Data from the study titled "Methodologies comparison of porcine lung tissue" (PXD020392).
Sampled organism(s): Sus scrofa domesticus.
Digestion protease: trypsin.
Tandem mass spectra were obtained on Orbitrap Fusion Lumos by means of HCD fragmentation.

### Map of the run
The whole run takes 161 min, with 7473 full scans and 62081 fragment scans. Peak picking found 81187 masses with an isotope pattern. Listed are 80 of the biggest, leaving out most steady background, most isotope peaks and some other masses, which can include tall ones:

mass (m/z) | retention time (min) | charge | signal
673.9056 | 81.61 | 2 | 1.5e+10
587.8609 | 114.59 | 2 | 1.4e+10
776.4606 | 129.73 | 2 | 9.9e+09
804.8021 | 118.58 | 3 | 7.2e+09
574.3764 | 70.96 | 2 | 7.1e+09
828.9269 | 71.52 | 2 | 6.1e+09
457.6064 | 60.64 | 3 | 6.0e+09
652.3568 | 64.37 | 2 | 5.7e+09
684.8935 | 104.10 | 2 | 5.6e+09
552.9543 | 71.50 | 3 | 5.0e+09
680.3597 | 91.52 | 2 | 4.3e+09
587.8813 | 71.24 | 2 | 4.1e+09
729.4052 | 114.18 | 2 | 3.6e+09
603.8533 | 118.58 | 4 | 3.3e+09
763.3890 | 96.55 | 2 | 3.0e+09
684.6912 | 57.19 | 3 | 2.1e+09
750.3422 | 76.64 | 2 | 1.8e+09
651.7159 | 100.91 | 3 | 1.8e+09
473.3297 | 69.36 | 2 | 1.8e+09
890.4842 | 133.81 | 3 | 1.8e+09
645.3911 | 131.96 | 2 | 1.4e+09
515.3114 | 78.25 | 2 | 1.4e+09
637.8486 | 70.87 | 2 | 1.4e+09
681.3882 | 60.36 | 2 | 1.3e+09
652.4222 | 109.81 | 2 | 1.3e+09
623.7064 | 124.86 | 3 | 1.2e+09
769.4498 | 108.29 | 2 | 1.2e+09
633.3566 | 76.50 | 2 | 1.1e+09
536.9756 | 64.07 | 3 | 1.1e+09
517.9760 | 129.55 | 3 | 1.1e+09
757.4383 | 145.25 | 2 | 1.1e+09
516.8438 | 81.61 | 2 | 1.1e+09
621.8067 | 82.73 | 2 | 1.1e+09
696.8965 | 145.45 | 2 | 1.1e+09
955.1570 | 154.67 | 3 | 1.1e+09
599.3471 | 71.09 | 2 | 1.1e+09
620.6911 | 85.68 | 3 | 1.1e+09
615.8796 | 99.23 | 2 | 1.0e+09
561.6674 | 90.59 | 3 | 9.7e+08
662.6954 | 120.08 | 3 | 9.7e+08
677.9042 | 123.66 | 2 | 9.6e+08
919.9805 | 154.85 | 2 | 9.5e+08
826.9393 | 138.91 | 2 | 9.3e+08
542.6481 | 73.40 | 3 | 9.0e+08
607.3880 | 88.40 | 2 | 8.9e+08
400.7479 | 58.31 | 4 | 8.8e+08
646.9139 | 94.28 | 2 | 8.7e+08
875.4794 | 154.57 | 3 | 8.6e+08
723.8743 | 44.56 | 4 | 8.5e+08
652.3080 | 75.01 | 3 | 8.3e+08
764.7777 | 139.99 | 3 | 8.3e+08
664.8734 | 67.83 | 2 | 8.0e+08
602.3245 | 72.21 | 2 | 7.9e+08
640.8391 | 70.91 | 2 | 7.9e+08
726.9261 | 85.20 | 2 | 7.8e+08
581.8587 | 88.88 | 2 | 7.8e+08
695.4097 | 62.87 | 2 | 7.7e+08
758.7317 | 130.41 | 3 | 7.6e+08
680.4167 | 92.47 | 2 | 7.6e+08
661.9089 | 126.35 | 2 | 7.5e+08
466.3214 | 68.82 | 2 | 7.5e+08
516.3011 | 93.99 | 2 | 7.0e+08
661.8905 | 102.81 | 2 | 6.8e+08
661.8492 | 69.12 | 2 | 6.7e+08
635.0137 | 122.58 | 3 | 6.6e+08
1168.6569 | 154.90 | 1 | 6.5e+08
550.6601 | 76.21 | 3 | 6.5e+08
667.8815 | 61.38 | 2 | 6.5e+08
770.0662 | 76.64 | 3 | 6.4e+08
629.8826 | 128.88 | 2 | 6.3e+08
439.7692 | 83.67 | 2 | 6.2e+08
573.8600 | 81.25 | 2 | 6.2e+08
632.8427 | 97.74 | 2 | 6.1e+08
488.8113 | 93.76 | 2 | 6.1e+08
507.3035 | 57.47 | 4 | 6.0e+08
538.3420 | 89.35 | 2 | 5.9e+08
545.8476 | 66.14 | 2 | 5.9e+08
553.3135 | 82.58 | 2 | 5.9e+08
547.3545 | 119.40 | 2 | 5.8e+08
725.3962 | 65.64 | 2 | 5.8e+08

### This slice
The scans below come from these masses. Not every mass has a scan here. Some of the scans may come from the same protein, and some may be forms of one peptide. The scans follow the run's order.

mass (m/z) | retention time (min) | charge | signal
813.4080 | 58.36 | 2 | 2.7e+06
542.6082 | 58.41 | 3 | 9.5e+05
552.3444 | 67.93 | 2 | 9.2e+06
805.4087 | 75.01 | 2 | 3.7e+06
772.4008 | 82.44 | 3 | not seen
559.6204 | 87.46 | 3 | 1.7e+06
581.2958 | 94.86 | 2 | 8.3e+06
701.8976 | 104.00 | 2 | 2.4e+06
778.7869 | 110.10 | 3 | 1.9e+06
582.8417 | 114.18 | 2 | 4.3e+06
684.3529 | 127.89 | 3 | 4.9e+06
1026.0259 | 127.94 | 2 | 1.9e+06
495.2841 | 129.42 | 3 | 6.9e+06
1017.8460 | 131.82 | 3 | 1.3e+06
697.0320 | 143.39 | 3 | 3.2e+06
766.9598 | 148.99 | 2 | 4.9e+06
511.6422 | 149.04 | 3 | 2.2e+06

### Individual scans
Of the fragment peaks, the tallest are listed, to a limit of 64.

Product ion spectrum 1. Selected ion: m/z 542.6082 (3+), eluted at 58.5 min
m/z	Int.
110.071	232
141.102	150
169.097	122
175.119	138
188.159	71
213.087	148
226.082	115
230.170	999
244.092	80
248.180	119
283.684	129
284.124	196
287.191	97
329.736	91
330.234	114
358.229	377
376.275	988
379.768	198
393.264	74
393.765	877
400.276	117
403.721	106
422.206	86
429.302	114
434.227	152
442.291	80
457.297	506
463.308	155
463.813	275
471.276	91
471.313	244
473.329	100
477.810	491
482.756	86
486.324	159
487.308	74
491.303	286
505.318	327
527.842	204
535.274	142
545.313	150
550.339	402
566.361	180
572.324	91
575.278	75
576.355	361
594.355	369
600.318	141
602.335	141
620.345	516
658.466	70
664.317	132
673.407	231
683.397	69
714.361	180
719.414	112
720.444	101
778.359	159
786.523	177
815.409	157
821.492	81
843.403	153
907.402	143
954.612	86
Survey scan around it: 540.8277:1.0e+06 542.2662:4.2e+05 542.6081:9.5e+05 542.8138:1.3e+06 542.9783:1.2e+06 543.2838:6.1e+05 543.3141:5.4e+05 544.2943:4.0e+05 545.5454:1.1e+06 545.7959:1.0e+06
Candidate: (tmt)-GM(ox)TENEVEDK(tmt)
Posterior probability: 99%
Other candidates: none close
From: Cullin-2 (A0A8D1D4E0)
Annotation: 230.17 is cleaved tag; 287.19 is b1; 376.28 is y1; 434.23 is b2; 471.28 is b3-64; 491.30 is y2; 535.27 is b3; 600.32 is b4-64; 602.34 is y3-18; 620.35 is y3; 664.32 is b4; 714.36 is b5-64; 719.41 is y4; 778.36 is b5; 843.40 is b6-64; 907.40 is b6
Probable second peptide in the scan: (tmt)-K(tmt)AQPAQPADEPAEK(tmt) (4+, m/z 542.56): 505.32 is y2; 576.36 is y3; 658.47 is b2; 673.41 is y4; 786.52 is b3; 954.61 is b5

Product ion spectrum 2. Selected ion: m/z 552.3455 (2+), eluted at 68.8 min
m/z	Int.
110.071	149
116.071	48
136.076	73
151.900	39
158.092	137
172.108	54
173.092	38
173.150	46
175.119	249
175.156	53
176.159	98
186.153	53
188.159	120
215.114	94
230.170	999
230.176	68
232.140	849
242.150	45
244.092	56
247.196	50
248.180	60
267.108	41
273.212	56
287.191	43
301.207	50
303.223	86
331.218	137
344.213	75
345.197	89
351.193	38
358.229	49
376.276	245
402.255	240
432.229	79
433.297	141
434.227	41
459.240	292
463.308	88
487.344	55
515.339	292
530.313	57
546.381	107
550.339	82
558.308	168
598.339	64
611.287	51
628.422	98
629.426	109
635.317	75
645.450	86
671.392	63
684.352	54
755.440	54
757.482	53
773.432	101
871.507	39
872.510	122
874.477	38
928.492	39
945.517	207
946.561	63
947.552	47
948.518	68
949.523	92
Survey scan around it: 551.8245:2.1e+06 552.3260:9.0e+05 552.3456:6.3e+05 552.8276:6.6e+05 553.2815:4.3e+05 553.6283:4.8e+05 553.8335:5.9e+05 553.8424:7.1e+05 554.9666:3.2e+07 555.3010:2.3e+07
Candidate: (tmt)-GGDVAVK(tmt)
Posterior probability: 45%
Other candidates: none of these (prob. 55%)
From: Activin receptor type-1B (ACVR1B, A0A4X1WDB1), if the peptide is right
Annotation: 230.17 is cleaved tag; 287.19 is b1; 344.21 is b2; 376.28 is y1; 459.24 is b3; 530.31 is a4; 546.38 is y3; 558.31 is b4; 628.42 is y4-17; 645.45 is y4

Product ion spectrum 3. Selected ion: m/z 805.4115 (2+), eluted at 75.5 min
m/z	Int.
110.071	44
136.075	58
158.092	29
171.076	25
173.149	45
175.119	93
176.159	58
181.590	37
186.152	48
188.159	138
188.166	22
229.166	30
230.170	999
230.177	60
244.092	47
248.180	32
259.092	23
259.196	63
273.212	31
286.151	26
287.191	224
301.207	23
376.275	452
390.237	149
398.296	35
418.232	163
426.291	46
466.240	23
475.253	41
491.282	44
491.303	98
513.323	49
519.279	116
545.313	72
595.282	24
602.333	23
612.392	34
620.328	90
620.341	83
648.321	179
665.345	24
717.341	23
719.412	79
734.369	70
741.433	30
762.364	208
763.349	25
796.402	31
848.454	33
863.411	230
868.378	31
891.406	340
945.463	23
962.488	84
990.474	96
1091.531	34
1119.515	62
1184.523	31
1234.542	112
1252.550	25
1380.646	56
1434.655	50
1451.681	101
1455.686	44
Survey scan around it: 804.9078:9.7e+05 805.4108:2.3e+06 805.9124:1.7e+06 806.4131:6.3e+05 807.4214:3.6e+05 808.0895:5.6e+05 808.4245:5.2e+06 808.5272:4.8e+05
Against scan 1, the neutral mass is about 15.99 Da lighter. Recurring here: scan 1's b1, y1, y2, y3 and y4. Moved by the same mass: that scan's b2 to 418.23, b3 to 519.28, b4 to 648.32, b5 to 762.36, b6 to 891.41.
Candidate: (tmt)-GMTENEVEDK(tmt)
Posterior probability: 99%
Other candidates: none close
From: Cullin-2 (A0A8D1D4E0)
Annotation: 230.17 is cleaved tag; 244.09 is internal EN; 259.20 is a1; 287.19 is b1; 376.28 is y1; 390.24 is a2; 418.23 is b2; 491.28 is a3; 491.30 is y2; 519.28 is b3; 602.33 is y3-18; 620.33 is a4; 620.34 is y3; 648.32 is b4; 719.41 is y4; 734.37 is a5; 762.36 is b5; 796.40 is parent-18^2+; 848.45 is y5; 863.41 is a6; 891.41 is b6; 945.46 is y6-17; 990.47 is b7; 1091.53 is y7; 1119.52 is b8; 1234.54 is b9

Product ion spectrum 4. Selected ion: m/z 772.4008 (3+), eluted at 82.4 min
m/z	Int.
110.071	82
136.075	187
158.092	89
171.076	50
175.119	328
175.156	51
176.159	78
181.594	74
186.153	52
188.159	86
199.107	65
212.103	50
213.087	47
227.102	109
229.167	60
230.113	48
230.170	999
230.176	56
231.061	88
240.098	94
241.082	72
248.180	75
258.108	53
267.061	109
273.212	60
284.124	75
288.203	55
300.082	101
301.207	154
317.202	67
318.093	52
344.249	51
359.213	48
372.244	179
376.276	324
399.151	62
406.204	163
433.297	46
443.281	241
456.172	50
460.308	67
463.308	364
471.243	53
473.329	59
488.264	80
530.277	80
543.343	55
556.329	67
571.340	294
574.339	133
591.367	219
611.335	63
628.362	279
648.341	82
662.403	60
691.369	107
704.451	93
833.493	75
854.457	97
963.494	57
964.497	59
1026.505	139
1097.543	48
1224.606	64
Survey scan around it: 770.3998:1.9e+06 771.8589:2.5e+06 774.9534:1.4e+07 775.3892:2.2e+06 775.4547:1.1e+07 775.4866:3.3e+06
Candidate: (tmt)-AAAQGPEGDAQEQELQSK(tmt)
Posterior probability: 99%
Other candidates: none close
From: FYVE, RhoGEF and PH domain containing 2 (A0A8D1YAH9)
Annotation: 230.17 is cleaved tag; 273.21 is a1; 284.12 is internal GPE; 301.21 is b1; 344.25 is a2; 372.24 is b2; 376.28 is y1; 399.15 is internal PEGD; 443.28 is b3; 463.31 is y2; 543.34 is a4; 571.34 is b4; 574.34 is y3-17; 591.37 is y3; 611.34 is b5-17; 628.36 is b5; 704.45 is y4; 833.49 is y5; 854.46 is b7; 1026.51 is b9; 1097.54 is b10

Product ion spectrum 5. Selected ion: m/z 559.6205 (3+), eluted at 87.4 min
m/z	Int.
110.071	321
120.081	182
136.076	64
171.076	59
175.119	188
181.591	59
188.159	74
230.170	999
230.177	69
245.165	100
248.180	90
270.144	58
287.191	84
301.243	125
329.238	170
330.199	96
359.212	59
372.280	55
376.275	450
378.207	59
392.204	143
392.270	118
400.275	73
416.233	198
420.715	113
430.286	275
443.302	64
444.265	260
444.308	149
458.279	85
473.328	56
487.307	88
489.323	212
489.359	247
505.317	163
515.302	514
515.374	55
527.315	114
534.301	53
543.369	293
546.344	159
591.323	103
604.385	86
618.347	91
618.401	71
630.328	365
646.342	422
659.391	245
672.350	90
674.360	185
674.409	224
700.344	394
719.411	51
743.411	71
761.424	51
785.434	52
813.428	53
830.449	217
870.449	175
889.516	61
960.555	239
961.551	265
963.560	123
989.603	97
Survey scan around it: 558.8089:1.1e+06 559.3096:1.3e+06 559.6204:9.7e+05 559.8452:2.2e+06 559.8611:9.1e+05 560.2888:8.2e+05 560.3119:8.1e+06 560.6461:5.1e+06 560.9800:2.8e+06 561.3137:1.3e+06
Candidate: (tmt)-VDAMHGVM(ox)GPYVR
Posterior probability: 99%
Other candidates: none close
From: Phosphoglucomutase 5 (A0A8D1KPQ3)
Annotation: 110.07 is imm(H); 136.08 is imm(Y); 175.12 is y1; 230.17 is cleaved tag; 301.24 is a1; 329.24 is b1; 392.20 is b5^2+; 420.72 is b6^2+; 444.27 is b2; 487.31 is a3; 515.30 is b3; 534.30 is y4; 591.32 is y5; 618.35 is a4; 646.34 is b4; 674.36 is y6-64; 830.45 is y8-64

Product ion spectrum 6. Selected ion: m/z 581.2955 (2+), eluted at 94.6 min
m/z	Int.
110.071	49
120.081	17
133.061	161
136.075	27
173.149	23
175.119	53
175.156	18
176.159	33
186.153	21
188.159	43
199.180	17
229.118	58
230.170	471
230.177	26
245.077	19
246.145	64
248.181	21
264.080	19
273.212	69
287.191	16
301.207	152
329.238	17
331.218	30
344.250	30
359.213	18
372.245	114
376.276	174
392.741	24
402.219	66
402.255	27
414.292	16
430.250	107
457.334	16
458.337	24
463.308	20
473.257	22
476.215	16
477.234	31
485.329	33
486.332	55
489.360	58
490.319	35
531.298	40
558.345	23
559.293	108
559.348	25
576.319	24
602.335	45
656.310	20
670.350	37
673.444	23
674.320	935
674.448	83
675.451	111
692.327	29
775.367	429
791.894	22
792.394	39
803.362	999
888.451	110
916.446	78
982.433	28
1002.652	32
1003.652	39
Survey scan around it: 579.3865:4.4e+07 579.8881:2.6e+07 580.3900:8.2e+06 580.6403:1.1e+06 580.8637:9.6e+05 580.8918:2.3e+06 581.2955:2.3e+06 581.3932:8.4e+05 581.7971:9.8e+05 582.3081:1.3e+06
Candidate: (tmt)-AEEDEILN
Posterior probability: 99%
Other candidates: none close
From: Calnexin (CANX, A0A8D1J1Y8)
Annotation: 133.06 is y1; 229.12 is y2-17; 230.17 is cleaved tag; 245.08 is internal ED; 246.15 is y2; 273.21 is a1; 301.21 is b1; 402.26 is a2; 430.25 is b2; 531.30 is a3; 559.29 is b3; 656.31 is b4-18; 674.32 is b4; 775.37 is a5; 803.36 is b5; 888.45 is a6; 916.45 is b6

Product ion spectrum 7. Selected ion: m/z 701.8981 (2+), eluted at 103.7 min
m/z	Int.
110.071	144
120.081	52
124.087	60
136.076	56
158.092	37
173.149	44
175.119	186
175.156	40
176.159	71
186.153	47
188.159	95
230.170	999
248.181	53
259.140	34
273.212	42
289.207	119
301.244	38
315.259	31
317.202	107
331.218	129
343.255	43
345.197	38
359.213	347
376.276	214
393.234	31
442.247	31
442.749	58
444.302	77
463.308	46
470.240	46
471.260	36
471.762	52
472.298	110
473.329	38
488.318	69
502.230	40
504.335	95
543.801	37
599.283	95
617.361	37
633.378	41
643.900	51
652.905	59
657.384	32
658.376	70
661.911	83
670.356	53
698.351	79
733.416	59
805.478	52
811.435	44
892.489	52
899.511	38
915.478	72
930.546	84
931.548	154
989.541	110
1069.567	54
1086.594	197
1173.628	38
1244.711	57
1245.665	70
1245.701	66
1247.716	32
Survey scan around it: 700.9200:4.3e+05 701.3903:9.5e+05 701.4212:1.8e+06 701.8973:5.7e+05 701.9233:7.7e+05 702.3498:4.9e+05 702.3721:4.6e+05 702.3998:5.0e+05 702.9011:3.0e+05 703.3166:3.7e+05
Candidate: (tmt)-SPPFQEVITR
Posterior probability: 99%
Other candidates: none close
From: FYVE, RhoGEF and PH domain containing 2 (A0A8D1YAH9)
Annotation: 120.08 is imm(F); 158.09 is y1-17; 175.12 is y1; 230.17 is cleaved tag; 259.14 is y2-17; 289.21 is a1; 317.20 is b1; 470.24 is internal PPFQ; 488.32 is y4; 502.23 is internal PFQE; 543.80 is y9^2+; 599.28 is internal PPFQE; 617.36 is y5; 658.38 is b4; 698.35 is internal PPFQEV; 892.49 is y7; 915.48 is b6; 989.54 is y8; 1069.57 is y9-17; 1086.59 is y9

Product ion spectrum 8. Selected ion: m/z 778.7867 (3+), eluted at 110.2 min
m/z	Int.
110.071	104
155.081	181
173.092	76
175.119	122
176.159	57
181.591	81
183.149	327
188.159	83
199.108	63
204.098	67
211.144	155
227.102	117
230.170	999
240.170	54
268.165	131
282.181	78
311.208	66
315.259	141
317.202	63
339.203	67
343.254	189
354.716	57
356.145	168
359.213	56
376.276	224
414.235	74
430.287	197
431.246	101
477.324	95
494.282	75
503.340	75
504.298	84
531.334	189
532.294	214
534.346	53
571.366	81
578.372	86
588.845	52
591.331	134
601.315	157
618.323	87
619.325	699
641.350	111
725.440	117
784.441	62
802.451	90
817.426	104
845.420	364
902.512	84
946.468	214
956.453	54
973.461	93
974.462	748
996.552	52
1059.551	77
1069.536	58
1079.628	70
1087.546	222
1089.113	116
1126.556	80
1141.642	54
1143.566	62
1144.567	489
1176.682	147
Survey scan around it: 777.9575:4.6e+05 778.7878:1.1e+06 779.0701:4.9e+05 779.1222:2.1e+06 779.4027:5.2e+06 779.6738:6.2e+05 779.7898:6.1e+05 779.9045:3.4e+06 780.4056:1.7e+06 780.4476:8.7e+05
Candidate: (tmt)-LSTPSSVTRPPGTVFTTK(tmt)
Posterior probability: 99%
Other candidates: none close
From: Zinc finger CCCH-type antiviral protein 1 (A0A8D1M681)
Annotation: 230.17 is cleaved tag; 315.26 is a1; 343.25 is b1; 376.28 is y1; 430.29 is b2; 477.32 is y2; 503.34 is a3; 531.33 is b3; 578.37 is y3; 588.85 is y9^2+; 725.44 is y4; 784.44 is b6-18; 802.45 is b6; 902.51 is y15^2+; 996.55 is y17^2+; 1079.63 is y8; 1141.64 is b9-17; 1176.68 is y9

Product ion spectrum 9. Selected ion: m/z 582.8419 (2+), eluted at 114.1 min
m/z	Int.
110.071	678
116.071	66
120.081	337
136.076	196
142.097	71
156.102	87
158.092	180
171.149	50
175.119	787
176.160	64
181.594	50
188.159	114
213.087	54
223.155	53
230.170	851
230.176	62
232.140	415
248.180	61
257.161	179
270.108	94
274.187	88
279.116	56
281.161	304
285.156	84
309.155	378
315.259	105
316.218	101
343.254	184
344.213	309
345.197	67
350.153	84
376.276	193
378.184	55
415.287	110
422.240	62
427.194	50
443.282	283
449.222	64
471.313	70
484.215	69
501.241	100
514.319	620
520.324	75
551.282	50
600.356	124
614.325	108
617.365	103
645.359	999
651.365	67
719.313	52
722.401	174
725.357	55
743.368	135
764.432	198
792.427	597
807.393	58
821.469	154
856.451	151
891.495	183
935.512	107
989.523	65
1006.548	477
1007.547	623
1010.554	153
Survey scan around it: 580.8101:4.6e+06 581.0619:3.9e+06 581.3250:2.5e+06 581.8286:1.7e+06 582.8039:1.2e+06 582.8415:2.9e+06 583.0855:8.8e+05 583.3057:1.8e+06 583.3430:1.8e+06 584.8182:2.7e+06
Candidate: (tmt)-NVAMFVVR
Posterior probability: 99%
Other candidates: none close
From: Zinc finger CCCH-type antiviral protein 1 (A0A8D1M681)
Annotation: 120.08 is imm(F); 158.09 is y1-17; 175.12 is y1; 230.17 is cleaved tag; 257.16 is y2-17; 274.19 is y2; 279.12 is internal MF; 316.22 is a1; 344.21 is b1; 350.15 is internal AMF; 378.18 is internal MFV; 415.29 is a2; 443.28 is b2; 449.22 is internal VAMF; 514.32 is b3; 520.32 is y4; 617.37 is a4; 645.36 is b4; 651.37 is y5; 722.40 is y6; 764.43 is a5; 792.43 is b5; 821.47 is y7; 891.50 is b6

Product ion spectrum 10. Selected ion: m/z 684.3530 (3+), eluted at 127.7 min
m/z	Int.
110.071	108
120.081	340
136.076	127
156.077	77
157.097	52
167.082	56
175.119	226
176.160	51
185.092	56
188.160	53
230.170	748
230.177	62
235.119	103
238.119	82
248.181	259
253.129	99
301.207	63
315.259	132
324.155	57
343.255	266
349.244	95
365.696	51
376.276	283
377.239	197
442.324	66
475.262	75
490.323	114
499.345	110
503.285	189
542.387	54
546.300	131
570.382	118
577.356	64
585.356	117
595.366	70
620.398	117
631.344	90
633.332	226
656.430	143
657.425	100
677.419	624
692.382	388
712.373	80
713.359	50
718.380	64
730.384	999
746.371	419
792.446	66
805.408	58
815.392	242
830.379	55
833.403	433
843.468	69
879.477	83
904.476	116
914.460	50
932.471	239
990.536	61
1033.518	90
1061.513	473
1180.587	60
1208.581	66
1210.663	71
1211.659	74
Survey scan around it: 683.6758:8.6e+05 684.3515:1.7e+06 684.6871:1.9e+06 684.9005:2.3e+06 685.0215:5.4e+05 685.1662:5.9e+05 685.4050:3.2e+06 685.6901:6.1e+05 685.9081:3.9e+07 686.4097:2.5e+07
Candidate: (tmt)-LC(cam)QDSVEFLPSASAAAR
Posterior probability: 99%
Other candidates: none close
From: Zinc finger CCCH-type antiviral protein 1 (A0A8D1M681)
Annotation: 120.08 is imm(F); 157.10 is internal PS-28; 167.08 is internal PS-18; 175.12 is y1; 185.09 is internal PS; 230.17 is cleaved tag; 315.26 is a1; 343.26 is b1; 365.70 is y8^2+; 475.26 is y5; 503.29 is b2; 546.30 is y6; 631.34 is b3; 633.33 is y7; 712.37 is y8-18; 713.36 is y8-17; 718.38 is a4; 730.38 is y8; 746.37 is b4; 805.41 is a5; 815.39 is b5-18; 833.40 is b5; 843.47 is y9; 904.48 is a6; 914.46 is b6-18; 932.47 is b6; 990.54 is y10; 1033.52 is a7; 1061.51 is b7; 1180.59 is a8; 1208.58 is b8

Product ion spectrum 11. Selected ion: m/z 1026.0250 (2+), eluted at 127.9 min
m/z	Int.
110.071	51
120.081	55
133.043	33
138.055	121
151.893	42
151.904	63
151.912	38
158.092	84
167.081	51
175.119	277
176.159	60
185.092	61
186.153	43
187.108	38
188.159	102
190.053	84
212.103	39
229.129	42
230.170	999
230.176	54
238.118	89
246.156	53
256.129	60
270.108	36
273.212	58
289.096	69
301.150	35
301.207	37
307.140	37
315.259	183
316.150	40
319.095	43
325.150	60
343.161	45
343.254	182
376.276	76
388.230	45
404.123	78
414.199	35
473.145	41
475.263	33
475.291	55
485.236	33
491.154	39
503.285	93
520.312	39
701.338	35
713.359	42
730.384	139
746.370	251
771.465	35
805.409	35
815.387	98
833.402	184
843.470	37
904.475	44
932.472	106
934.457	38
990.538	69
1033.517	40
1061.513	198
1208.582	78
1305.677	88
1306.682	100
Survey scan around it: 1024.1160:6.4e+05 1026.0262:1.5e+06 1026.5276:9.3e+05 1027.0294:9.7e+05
The same neutral mass as scan 10, at another charge and at about the same time. The peaks in common include scan 10's b6, b7, b8, y1, y5, y8, y9 and y10.
Candidate: (tmt)-LC(cam)QDSVEFLPSASAAAR
Posterior probability: 99%
Other candidates: none close
From: Zinc finger CCCH-type antiviral protein 1 (A0A8D1M681)
Annotation: 120.08 is imm(F); 133.04 is imm(C(cam)); 158.09 is y1-17; 167.08 is internal PS-18; 175.12 is y1; 185.09 is internal PS; 187.11 is internal SV; 229.13 is y2-17; 230.17 is cleaved tag; 238.12 is internal PSA-18; 246.16 is y2; 256.13 is internal PSA; 289.10 is internal C(cam)Q; 301.15 is internal ASAA; 315.26 is a1; 316.15 is internal SVE; 343.16 is internal PSAS; 343.25 is b1; 388.23 is y4; 404.12 is internal C(cam)QD; 414.20 is internal PSASA; 475.26 is y5; 475.29 is a2; 485.24 is internal PSASAA; 491.15 is internal C(cam)QDS; 503.29 is b2; 713.36 is y8-17; 730.38 is y8; 746.37 is b4; 805.41 is a5; 815.39 is b5-18; 833.40 is b5; 843.47 is y9; 904.48 is a6; 932.47 is b6; 990.54 is y10; 1033.52 is a7; 1061.51 is b7; 1208.58 is b8; 1305.68 is y13; 1306.68 is y13 13C

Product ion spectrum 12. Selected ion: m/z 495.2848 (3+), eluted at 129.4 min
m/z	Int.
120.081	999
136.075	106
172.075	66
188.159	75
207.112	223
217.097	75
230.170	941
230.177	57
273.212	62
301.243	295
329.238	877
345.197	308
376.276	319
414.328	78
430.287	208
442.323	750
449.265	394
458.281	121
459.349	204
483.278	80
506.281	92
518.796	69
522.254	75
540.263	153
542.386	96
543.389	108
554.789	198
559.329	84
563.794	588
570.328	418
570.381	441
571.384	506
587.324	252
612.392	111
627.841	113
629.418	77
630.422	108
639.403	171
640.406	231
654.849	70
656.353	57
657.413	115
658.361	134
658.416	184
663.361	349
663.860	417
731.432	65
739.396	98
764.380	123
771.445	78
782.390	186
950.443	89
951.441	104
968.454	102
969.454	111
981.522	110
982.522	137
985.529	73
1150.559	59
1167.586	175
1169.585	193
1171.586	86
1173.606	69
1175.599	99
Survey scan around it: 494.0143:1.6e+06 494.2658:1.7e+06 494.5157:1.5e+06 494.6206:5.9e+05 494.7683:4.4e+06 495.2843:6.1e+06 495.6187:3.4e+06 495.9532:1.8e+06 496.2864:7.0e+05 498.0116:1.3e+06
Candidate: (tmt)-DLEALVTDK(tmt) and a sodium ion in place of a proton (+21.982 Da), position not fixed by the fragments
Posterior probability: 90%
Other candidates: none close
From: Phosphoglucomutase 5 (A0A8D1KPQ3)
Annotation: 230.17 is cleaved tag; 345.20 is b1; 376.28 is y1; 430.29 is a2; 449.27 is y6^2+; 458.28 is b2; 559.33 is a3; 570.33 is y8^2+; 587.32 is b3; 658.36 is b4; 771.45 is b5

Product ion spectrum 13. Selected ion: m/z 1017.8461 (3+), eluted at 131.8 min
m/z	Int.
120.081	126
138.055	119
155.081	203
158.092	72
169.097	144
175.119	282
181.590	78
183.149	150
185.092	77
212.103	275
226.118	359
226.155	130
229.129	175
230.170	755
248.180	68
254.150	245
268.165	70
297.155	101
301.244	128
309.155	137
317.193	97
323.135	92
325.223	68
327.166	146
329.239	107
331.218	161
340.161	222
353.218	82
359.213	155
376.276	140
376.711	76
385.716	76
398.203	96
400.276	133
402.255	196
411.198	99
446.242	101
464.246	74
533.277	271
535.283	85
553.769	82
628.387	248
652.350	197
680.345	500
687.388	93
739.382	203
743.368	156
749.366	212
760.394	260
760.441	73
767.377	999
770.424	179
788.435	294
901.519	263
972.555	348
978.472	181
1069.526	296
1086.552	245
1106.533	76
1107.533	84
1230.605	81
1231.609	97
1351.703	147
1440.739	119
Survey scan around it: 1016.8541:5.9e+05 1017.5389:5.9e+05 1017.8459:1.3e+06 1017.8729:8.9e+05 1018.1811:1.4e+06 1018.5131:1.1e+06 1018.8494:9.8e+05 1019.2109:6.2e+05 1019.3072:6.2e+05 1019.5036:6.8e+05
Candidate: (tmt)-ESSFSPNQAVTFSPLGSPQTPQATSTR
Posterior probability: 99%
Other candidates: none close
From: Zinc finger CCCH-type antiviral protein 1 (A0A8D1M681)
Annotation: 120.08 is imm(F); 158.09 is y1-17; 175.12 is y1; 230.17 is cleaved tag; 268.17 is internal PLG; 297.16 is internal PQA; 309.16 is internal PQT-18; 327.17 is internal PQT; 331.22 is a1; 340.16 is internal PNQ; 359.21 is b1; 398.20 is internal TPQA; 411.20 is internal PNQA; 446.24 is b2; 464.25 is y4; 533.28 is b3; 535.28 is y5; 652.35 is a4; 680.35 is b4; 739.38 is a5; 743.37 is y7-17; 749.37 is b5-18; 760.39 is y7; 767.38 is b5; 978.47 is b7; 1069.53 is y10-17; 1086.55 is y10; 1106.53 is b8; 1107.53 is b8 13C; 1230.61 is y12; 1231.61 is y12 13C; 1440.74 is y14
Probable second peptide in the scan: (tmt)-TAPTSTIAPGVVMASSPALPTQPAEEAAR (3+, m/z 1017.54): 317.19 is y3; 402.26 is b2; 687.39 is b5; 788.44 is b6; 901.52 is b7; 972.56 is b8

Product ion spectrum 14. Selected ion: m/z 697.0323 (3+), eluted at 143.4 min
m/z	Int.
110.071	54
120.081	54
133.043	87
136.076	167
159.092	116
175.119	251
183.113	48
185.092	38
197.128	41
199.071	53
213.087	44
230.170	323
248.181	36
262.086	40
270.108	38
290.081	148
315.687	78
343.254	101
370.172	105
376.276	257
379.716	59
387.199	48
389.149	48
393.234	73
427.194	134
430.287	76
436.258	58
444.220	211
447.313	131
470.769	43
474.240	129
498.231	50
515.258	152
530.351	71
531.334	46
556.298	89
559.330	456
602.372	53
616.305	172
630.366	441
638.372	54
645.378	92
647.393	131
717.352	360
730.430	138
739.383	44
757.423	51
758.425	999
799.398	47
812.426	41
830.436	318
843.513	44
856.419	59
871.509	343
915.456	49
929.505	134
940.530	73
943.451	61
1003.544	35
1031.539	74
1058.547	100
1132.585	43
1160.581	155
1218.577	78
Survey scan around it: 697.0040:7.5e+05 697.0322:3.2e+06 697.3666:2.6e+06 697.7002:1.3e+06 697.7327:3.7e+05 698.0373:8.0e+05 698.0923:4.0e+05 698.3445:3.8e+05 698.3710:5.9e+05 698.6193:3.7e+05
Candidate: (tmt)-LSEAQLC(cam)EVLTTAGPDR
Posterior probability: 99%
Other candidates: none close
From: Zinc finger CCCH-type antiviral protein 1 (A0A8D1M681)
Annotation: 133.04 is imm(C(cam)); 175.12 is y1; 185.09 is internal PD-28; 213.09 is internal PD; 230.17 is cleaved tag; 262.09 is internal C(cam)E-28; 270.11 is internal GPD; 290.08 is internal C(cam)E; 343.25 is b1; 370.17 is y3-17; 387.20 is y3; 389.15 is internal C(cam)EV; 427.19 is y4-17; 430.29 is b2; 444.22 is y4; 498.23 is y5-17; 515.26 is y5; 531.33 is a3; 559.33 is b3; 602.37 is a4; 616.31 is y6; 630.37 is b4; 717.35 is y7; 730.43 is a5; 758.43 is b5; 812.43 is y8-18; 830.44 is y8; 843.51 is a6; 871.51 is b6; 929.51 is y9; 1003.54 is a7; 1031.54 is b7; 1058.55 is y10; 1132.59 is a8; 1160.58 is b8; 1218.58 is y11

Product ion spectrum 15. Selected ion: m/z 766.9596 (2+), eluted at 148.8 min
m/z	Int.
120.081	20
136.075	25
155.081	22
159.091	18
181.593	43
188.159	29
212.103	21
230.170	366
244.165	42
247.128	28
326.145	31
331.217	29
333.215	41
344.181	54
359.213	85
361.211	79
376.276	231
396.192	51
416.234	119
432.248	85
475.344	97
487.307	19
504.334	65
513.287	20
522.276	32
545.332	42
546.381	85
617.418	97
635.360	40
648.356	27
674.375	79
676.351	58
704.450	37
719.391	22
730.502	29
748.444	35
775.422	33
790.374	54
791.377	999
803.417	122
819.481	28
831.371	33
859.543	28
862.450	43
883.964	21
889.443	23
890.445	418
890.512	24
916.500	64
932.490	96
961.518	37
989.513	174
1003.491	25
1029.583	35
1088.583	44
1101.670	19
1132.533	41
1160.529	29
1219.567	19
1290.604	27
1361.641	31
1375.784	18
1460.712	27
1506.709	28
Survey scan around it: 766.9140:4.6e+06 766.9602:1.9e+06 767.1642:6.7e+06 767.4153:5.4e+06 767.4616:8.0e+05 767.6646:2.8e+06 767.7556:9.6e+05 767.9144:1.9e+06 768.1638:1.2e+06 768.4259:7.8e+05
Candidate: (tmt)-MALEELLQK(tmt)
Posterior probability: 99%
Other candidates: none close
From: Zinc finger CCCH-type antiviral protein 1 (A0A8D1M681)
Annotation: 230.17 is cleaved tag; 333.22 is a1; 361.21 is b1; 376.28 is y1; 432.25 is b2; 487.31 is y2-17; 504.33 is y2; 545.33 is b3; 617.42 is y3; 674.38 is b4; 730.50 is y4; 775.42 is a5; 803.42 is b5; 859.54 is y5; 916.50 is b6; 1029.58 is b7; 1101.67 is y7

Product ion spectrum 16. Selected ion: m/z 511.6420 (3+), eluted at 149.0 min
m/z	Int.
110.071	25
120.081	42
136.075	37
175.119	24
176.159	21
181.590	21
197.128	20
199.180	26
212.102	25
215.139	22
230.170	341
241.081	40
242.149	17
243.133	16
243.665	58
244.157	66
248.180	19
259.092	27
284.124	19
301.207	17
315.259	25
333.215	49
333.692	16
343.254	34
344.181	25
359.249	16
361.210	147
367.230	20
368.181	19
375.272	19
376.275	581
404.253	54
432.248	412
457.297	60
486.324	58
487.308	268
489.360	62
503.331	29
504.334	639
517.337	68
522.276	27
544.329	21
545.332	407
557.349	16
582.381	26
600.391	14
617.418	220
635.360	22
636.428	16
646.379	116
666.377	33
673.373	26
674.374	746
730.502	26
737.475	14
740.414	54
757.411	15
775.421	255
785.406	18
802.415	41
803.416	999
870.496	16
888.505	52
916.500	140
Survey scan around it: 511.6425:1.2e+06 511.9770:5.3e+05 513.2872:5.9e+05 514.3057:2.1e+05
Same neutral mass as scan 15, at another charge and at about the same time. The peaks in common include that scan's b3, b4, b5, b6, y1, y2, y3 and y4.
Candidate: (tmt)-MALEELLQK(tmt)
Posterior probability: 99%
Other candidates: none close
From: Zinc finger CCCH-type antiviral protein 1 (A0A8D1M681)
Annotation: 215.14 is internal LE-28; 230.17 is cleaved tag; 241.08 is internal EE-18; 242.15 is internal LQ; 243.13 is internal LE; 244.16 is y2-17^2+; 259.09 is internal EE; 333.22 is a1; 359.25 is y1-17; 361.21 is b1; 376.28 is y1; 404.25 is a2; 432.25 is b2; 486.32 is y2-18; 487.31 is y2-17; 504.33 is y2; 517.34 is a3; 545.33 is b3; 600.39 is y3-17; 617.42 is y3; 646.38 is a4; 674.37 is b4; 730.50 is y4; 775.42 is a5; 785.41 is b5-18; 803.42 is b5; 888.51 is a6; 916.50 is b6

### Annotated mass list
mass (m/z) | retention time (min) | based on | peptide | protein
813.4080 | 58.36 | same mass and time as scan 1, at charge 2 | (tmt)-GM(ox)TENEVEDK(tmt) | Cullin-2 (A0A8D1D4E0)
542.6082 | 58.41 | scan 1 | (tmt)-GM(ox)TENEVEDK(tmt) | Cullin-2 (A0A8D1D4E0)
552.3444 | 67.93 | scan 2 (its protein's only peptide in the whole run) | (tmt)-GGDVAVK(tmt) (only a guess) | ACVR1B, if the peptide is right (rests on one peptide)
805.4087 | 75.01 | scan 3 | (tmt)-GMTENEVEDK(tmt) | Cullin-2 (A0A8D1D4E0)
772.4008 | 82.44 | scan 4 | (tmt)-AAAQGPEGDAQEQELQSK(tmt) | FYVE, RhoGEF and PH domain containing 2 (A0A8D1YAH9)
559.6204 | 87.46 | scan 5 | (tmt)-VDAMHGVM(ox)GPYVR | Phosphoglucomutase 5 (A0A8D1KPQ3)
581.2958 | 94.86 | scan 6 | (tmt)-AEEDEILN | CANX
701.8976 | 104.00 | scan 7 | (tmt)-SPPFQEVITR | FYVE, RhoGEF and PH domain containing 2 (A0A8D1YAH9)
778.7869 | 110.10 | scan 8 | (tmt)-LSTPSSVTRPPGTVFTTK(tmt) | Zinc finger CCCH-type antiviral protein 1 (A0A8D1M681)
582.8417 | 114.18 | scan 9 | (tmt)-NVAMFVVR | Zinc finger CCCH-type antiviral protein 1 (A0A8D1M681)
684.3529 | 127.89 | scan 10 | (tmt)-LC(cam)QDSVEFLPSASAAAR | Zinc finger CCCH-type antiviral protein 1 (A0A8D1M681)
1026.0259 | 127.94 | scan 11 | (tmt)-LC(cam)QDSVEFLPSASAAAR | Zinc finger CCCH-type antiviral protein 1 (A0A8D1M681)
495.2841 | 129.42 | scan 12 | (tmt)-DLEALVTDK(tmt) with a sodium ion in place of a proton (+21.982 Da); the site is not settled | Phosphoglucomutase 5 (A0A8D1KPQ3)
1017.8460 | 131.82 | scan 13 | (tmt)-ESSFSPNQAVTFSPLGSPQTPQATSTR | Zinc finger CCCH-type antiviral protein 1 (A0A8D1M681)
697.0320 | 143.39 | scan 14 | (tmt)-LSEAQLC(cam)EVLTTAGPDR | Zinc finger CCCH-type antiviral protein 1 (A0A8D1M681)
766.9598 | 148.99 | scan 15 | (tmt)-MALEELLQK(tmt) | Zinc finger CCCH-type antiviral protein 1 (A0A8D1M681)
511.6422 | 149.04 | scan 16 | (tmt)-MALEELLQK(tmt) | Zinc finger CCCH-type antiviral protein 1 (A0A8D1M681)

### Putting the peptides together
- Scans 4 and 7: 2 peptides of FYVE, RhoGEF and PH domain containing 2 (A0A8D1YAH9). These scans cover residues 306-315 and 518-535 of its 744 residues.
- Scans 5 and 12: 2 peptides of Phosphoglucomutase 5 (A0A8D1KPQ3). These scans cover residues 227-239 and 449-457 of its 595 residues.
- Scans 8, 9, 10, 11, 13, 14, 15 and 16: 6 peptides of Zinc finger CCCH-type antiviral protein 1 (A0A8D1M681). These scans cover residues 21-29, 32-48, 250-266, 372-398, 585-602 and 829-836 of its 895 residues.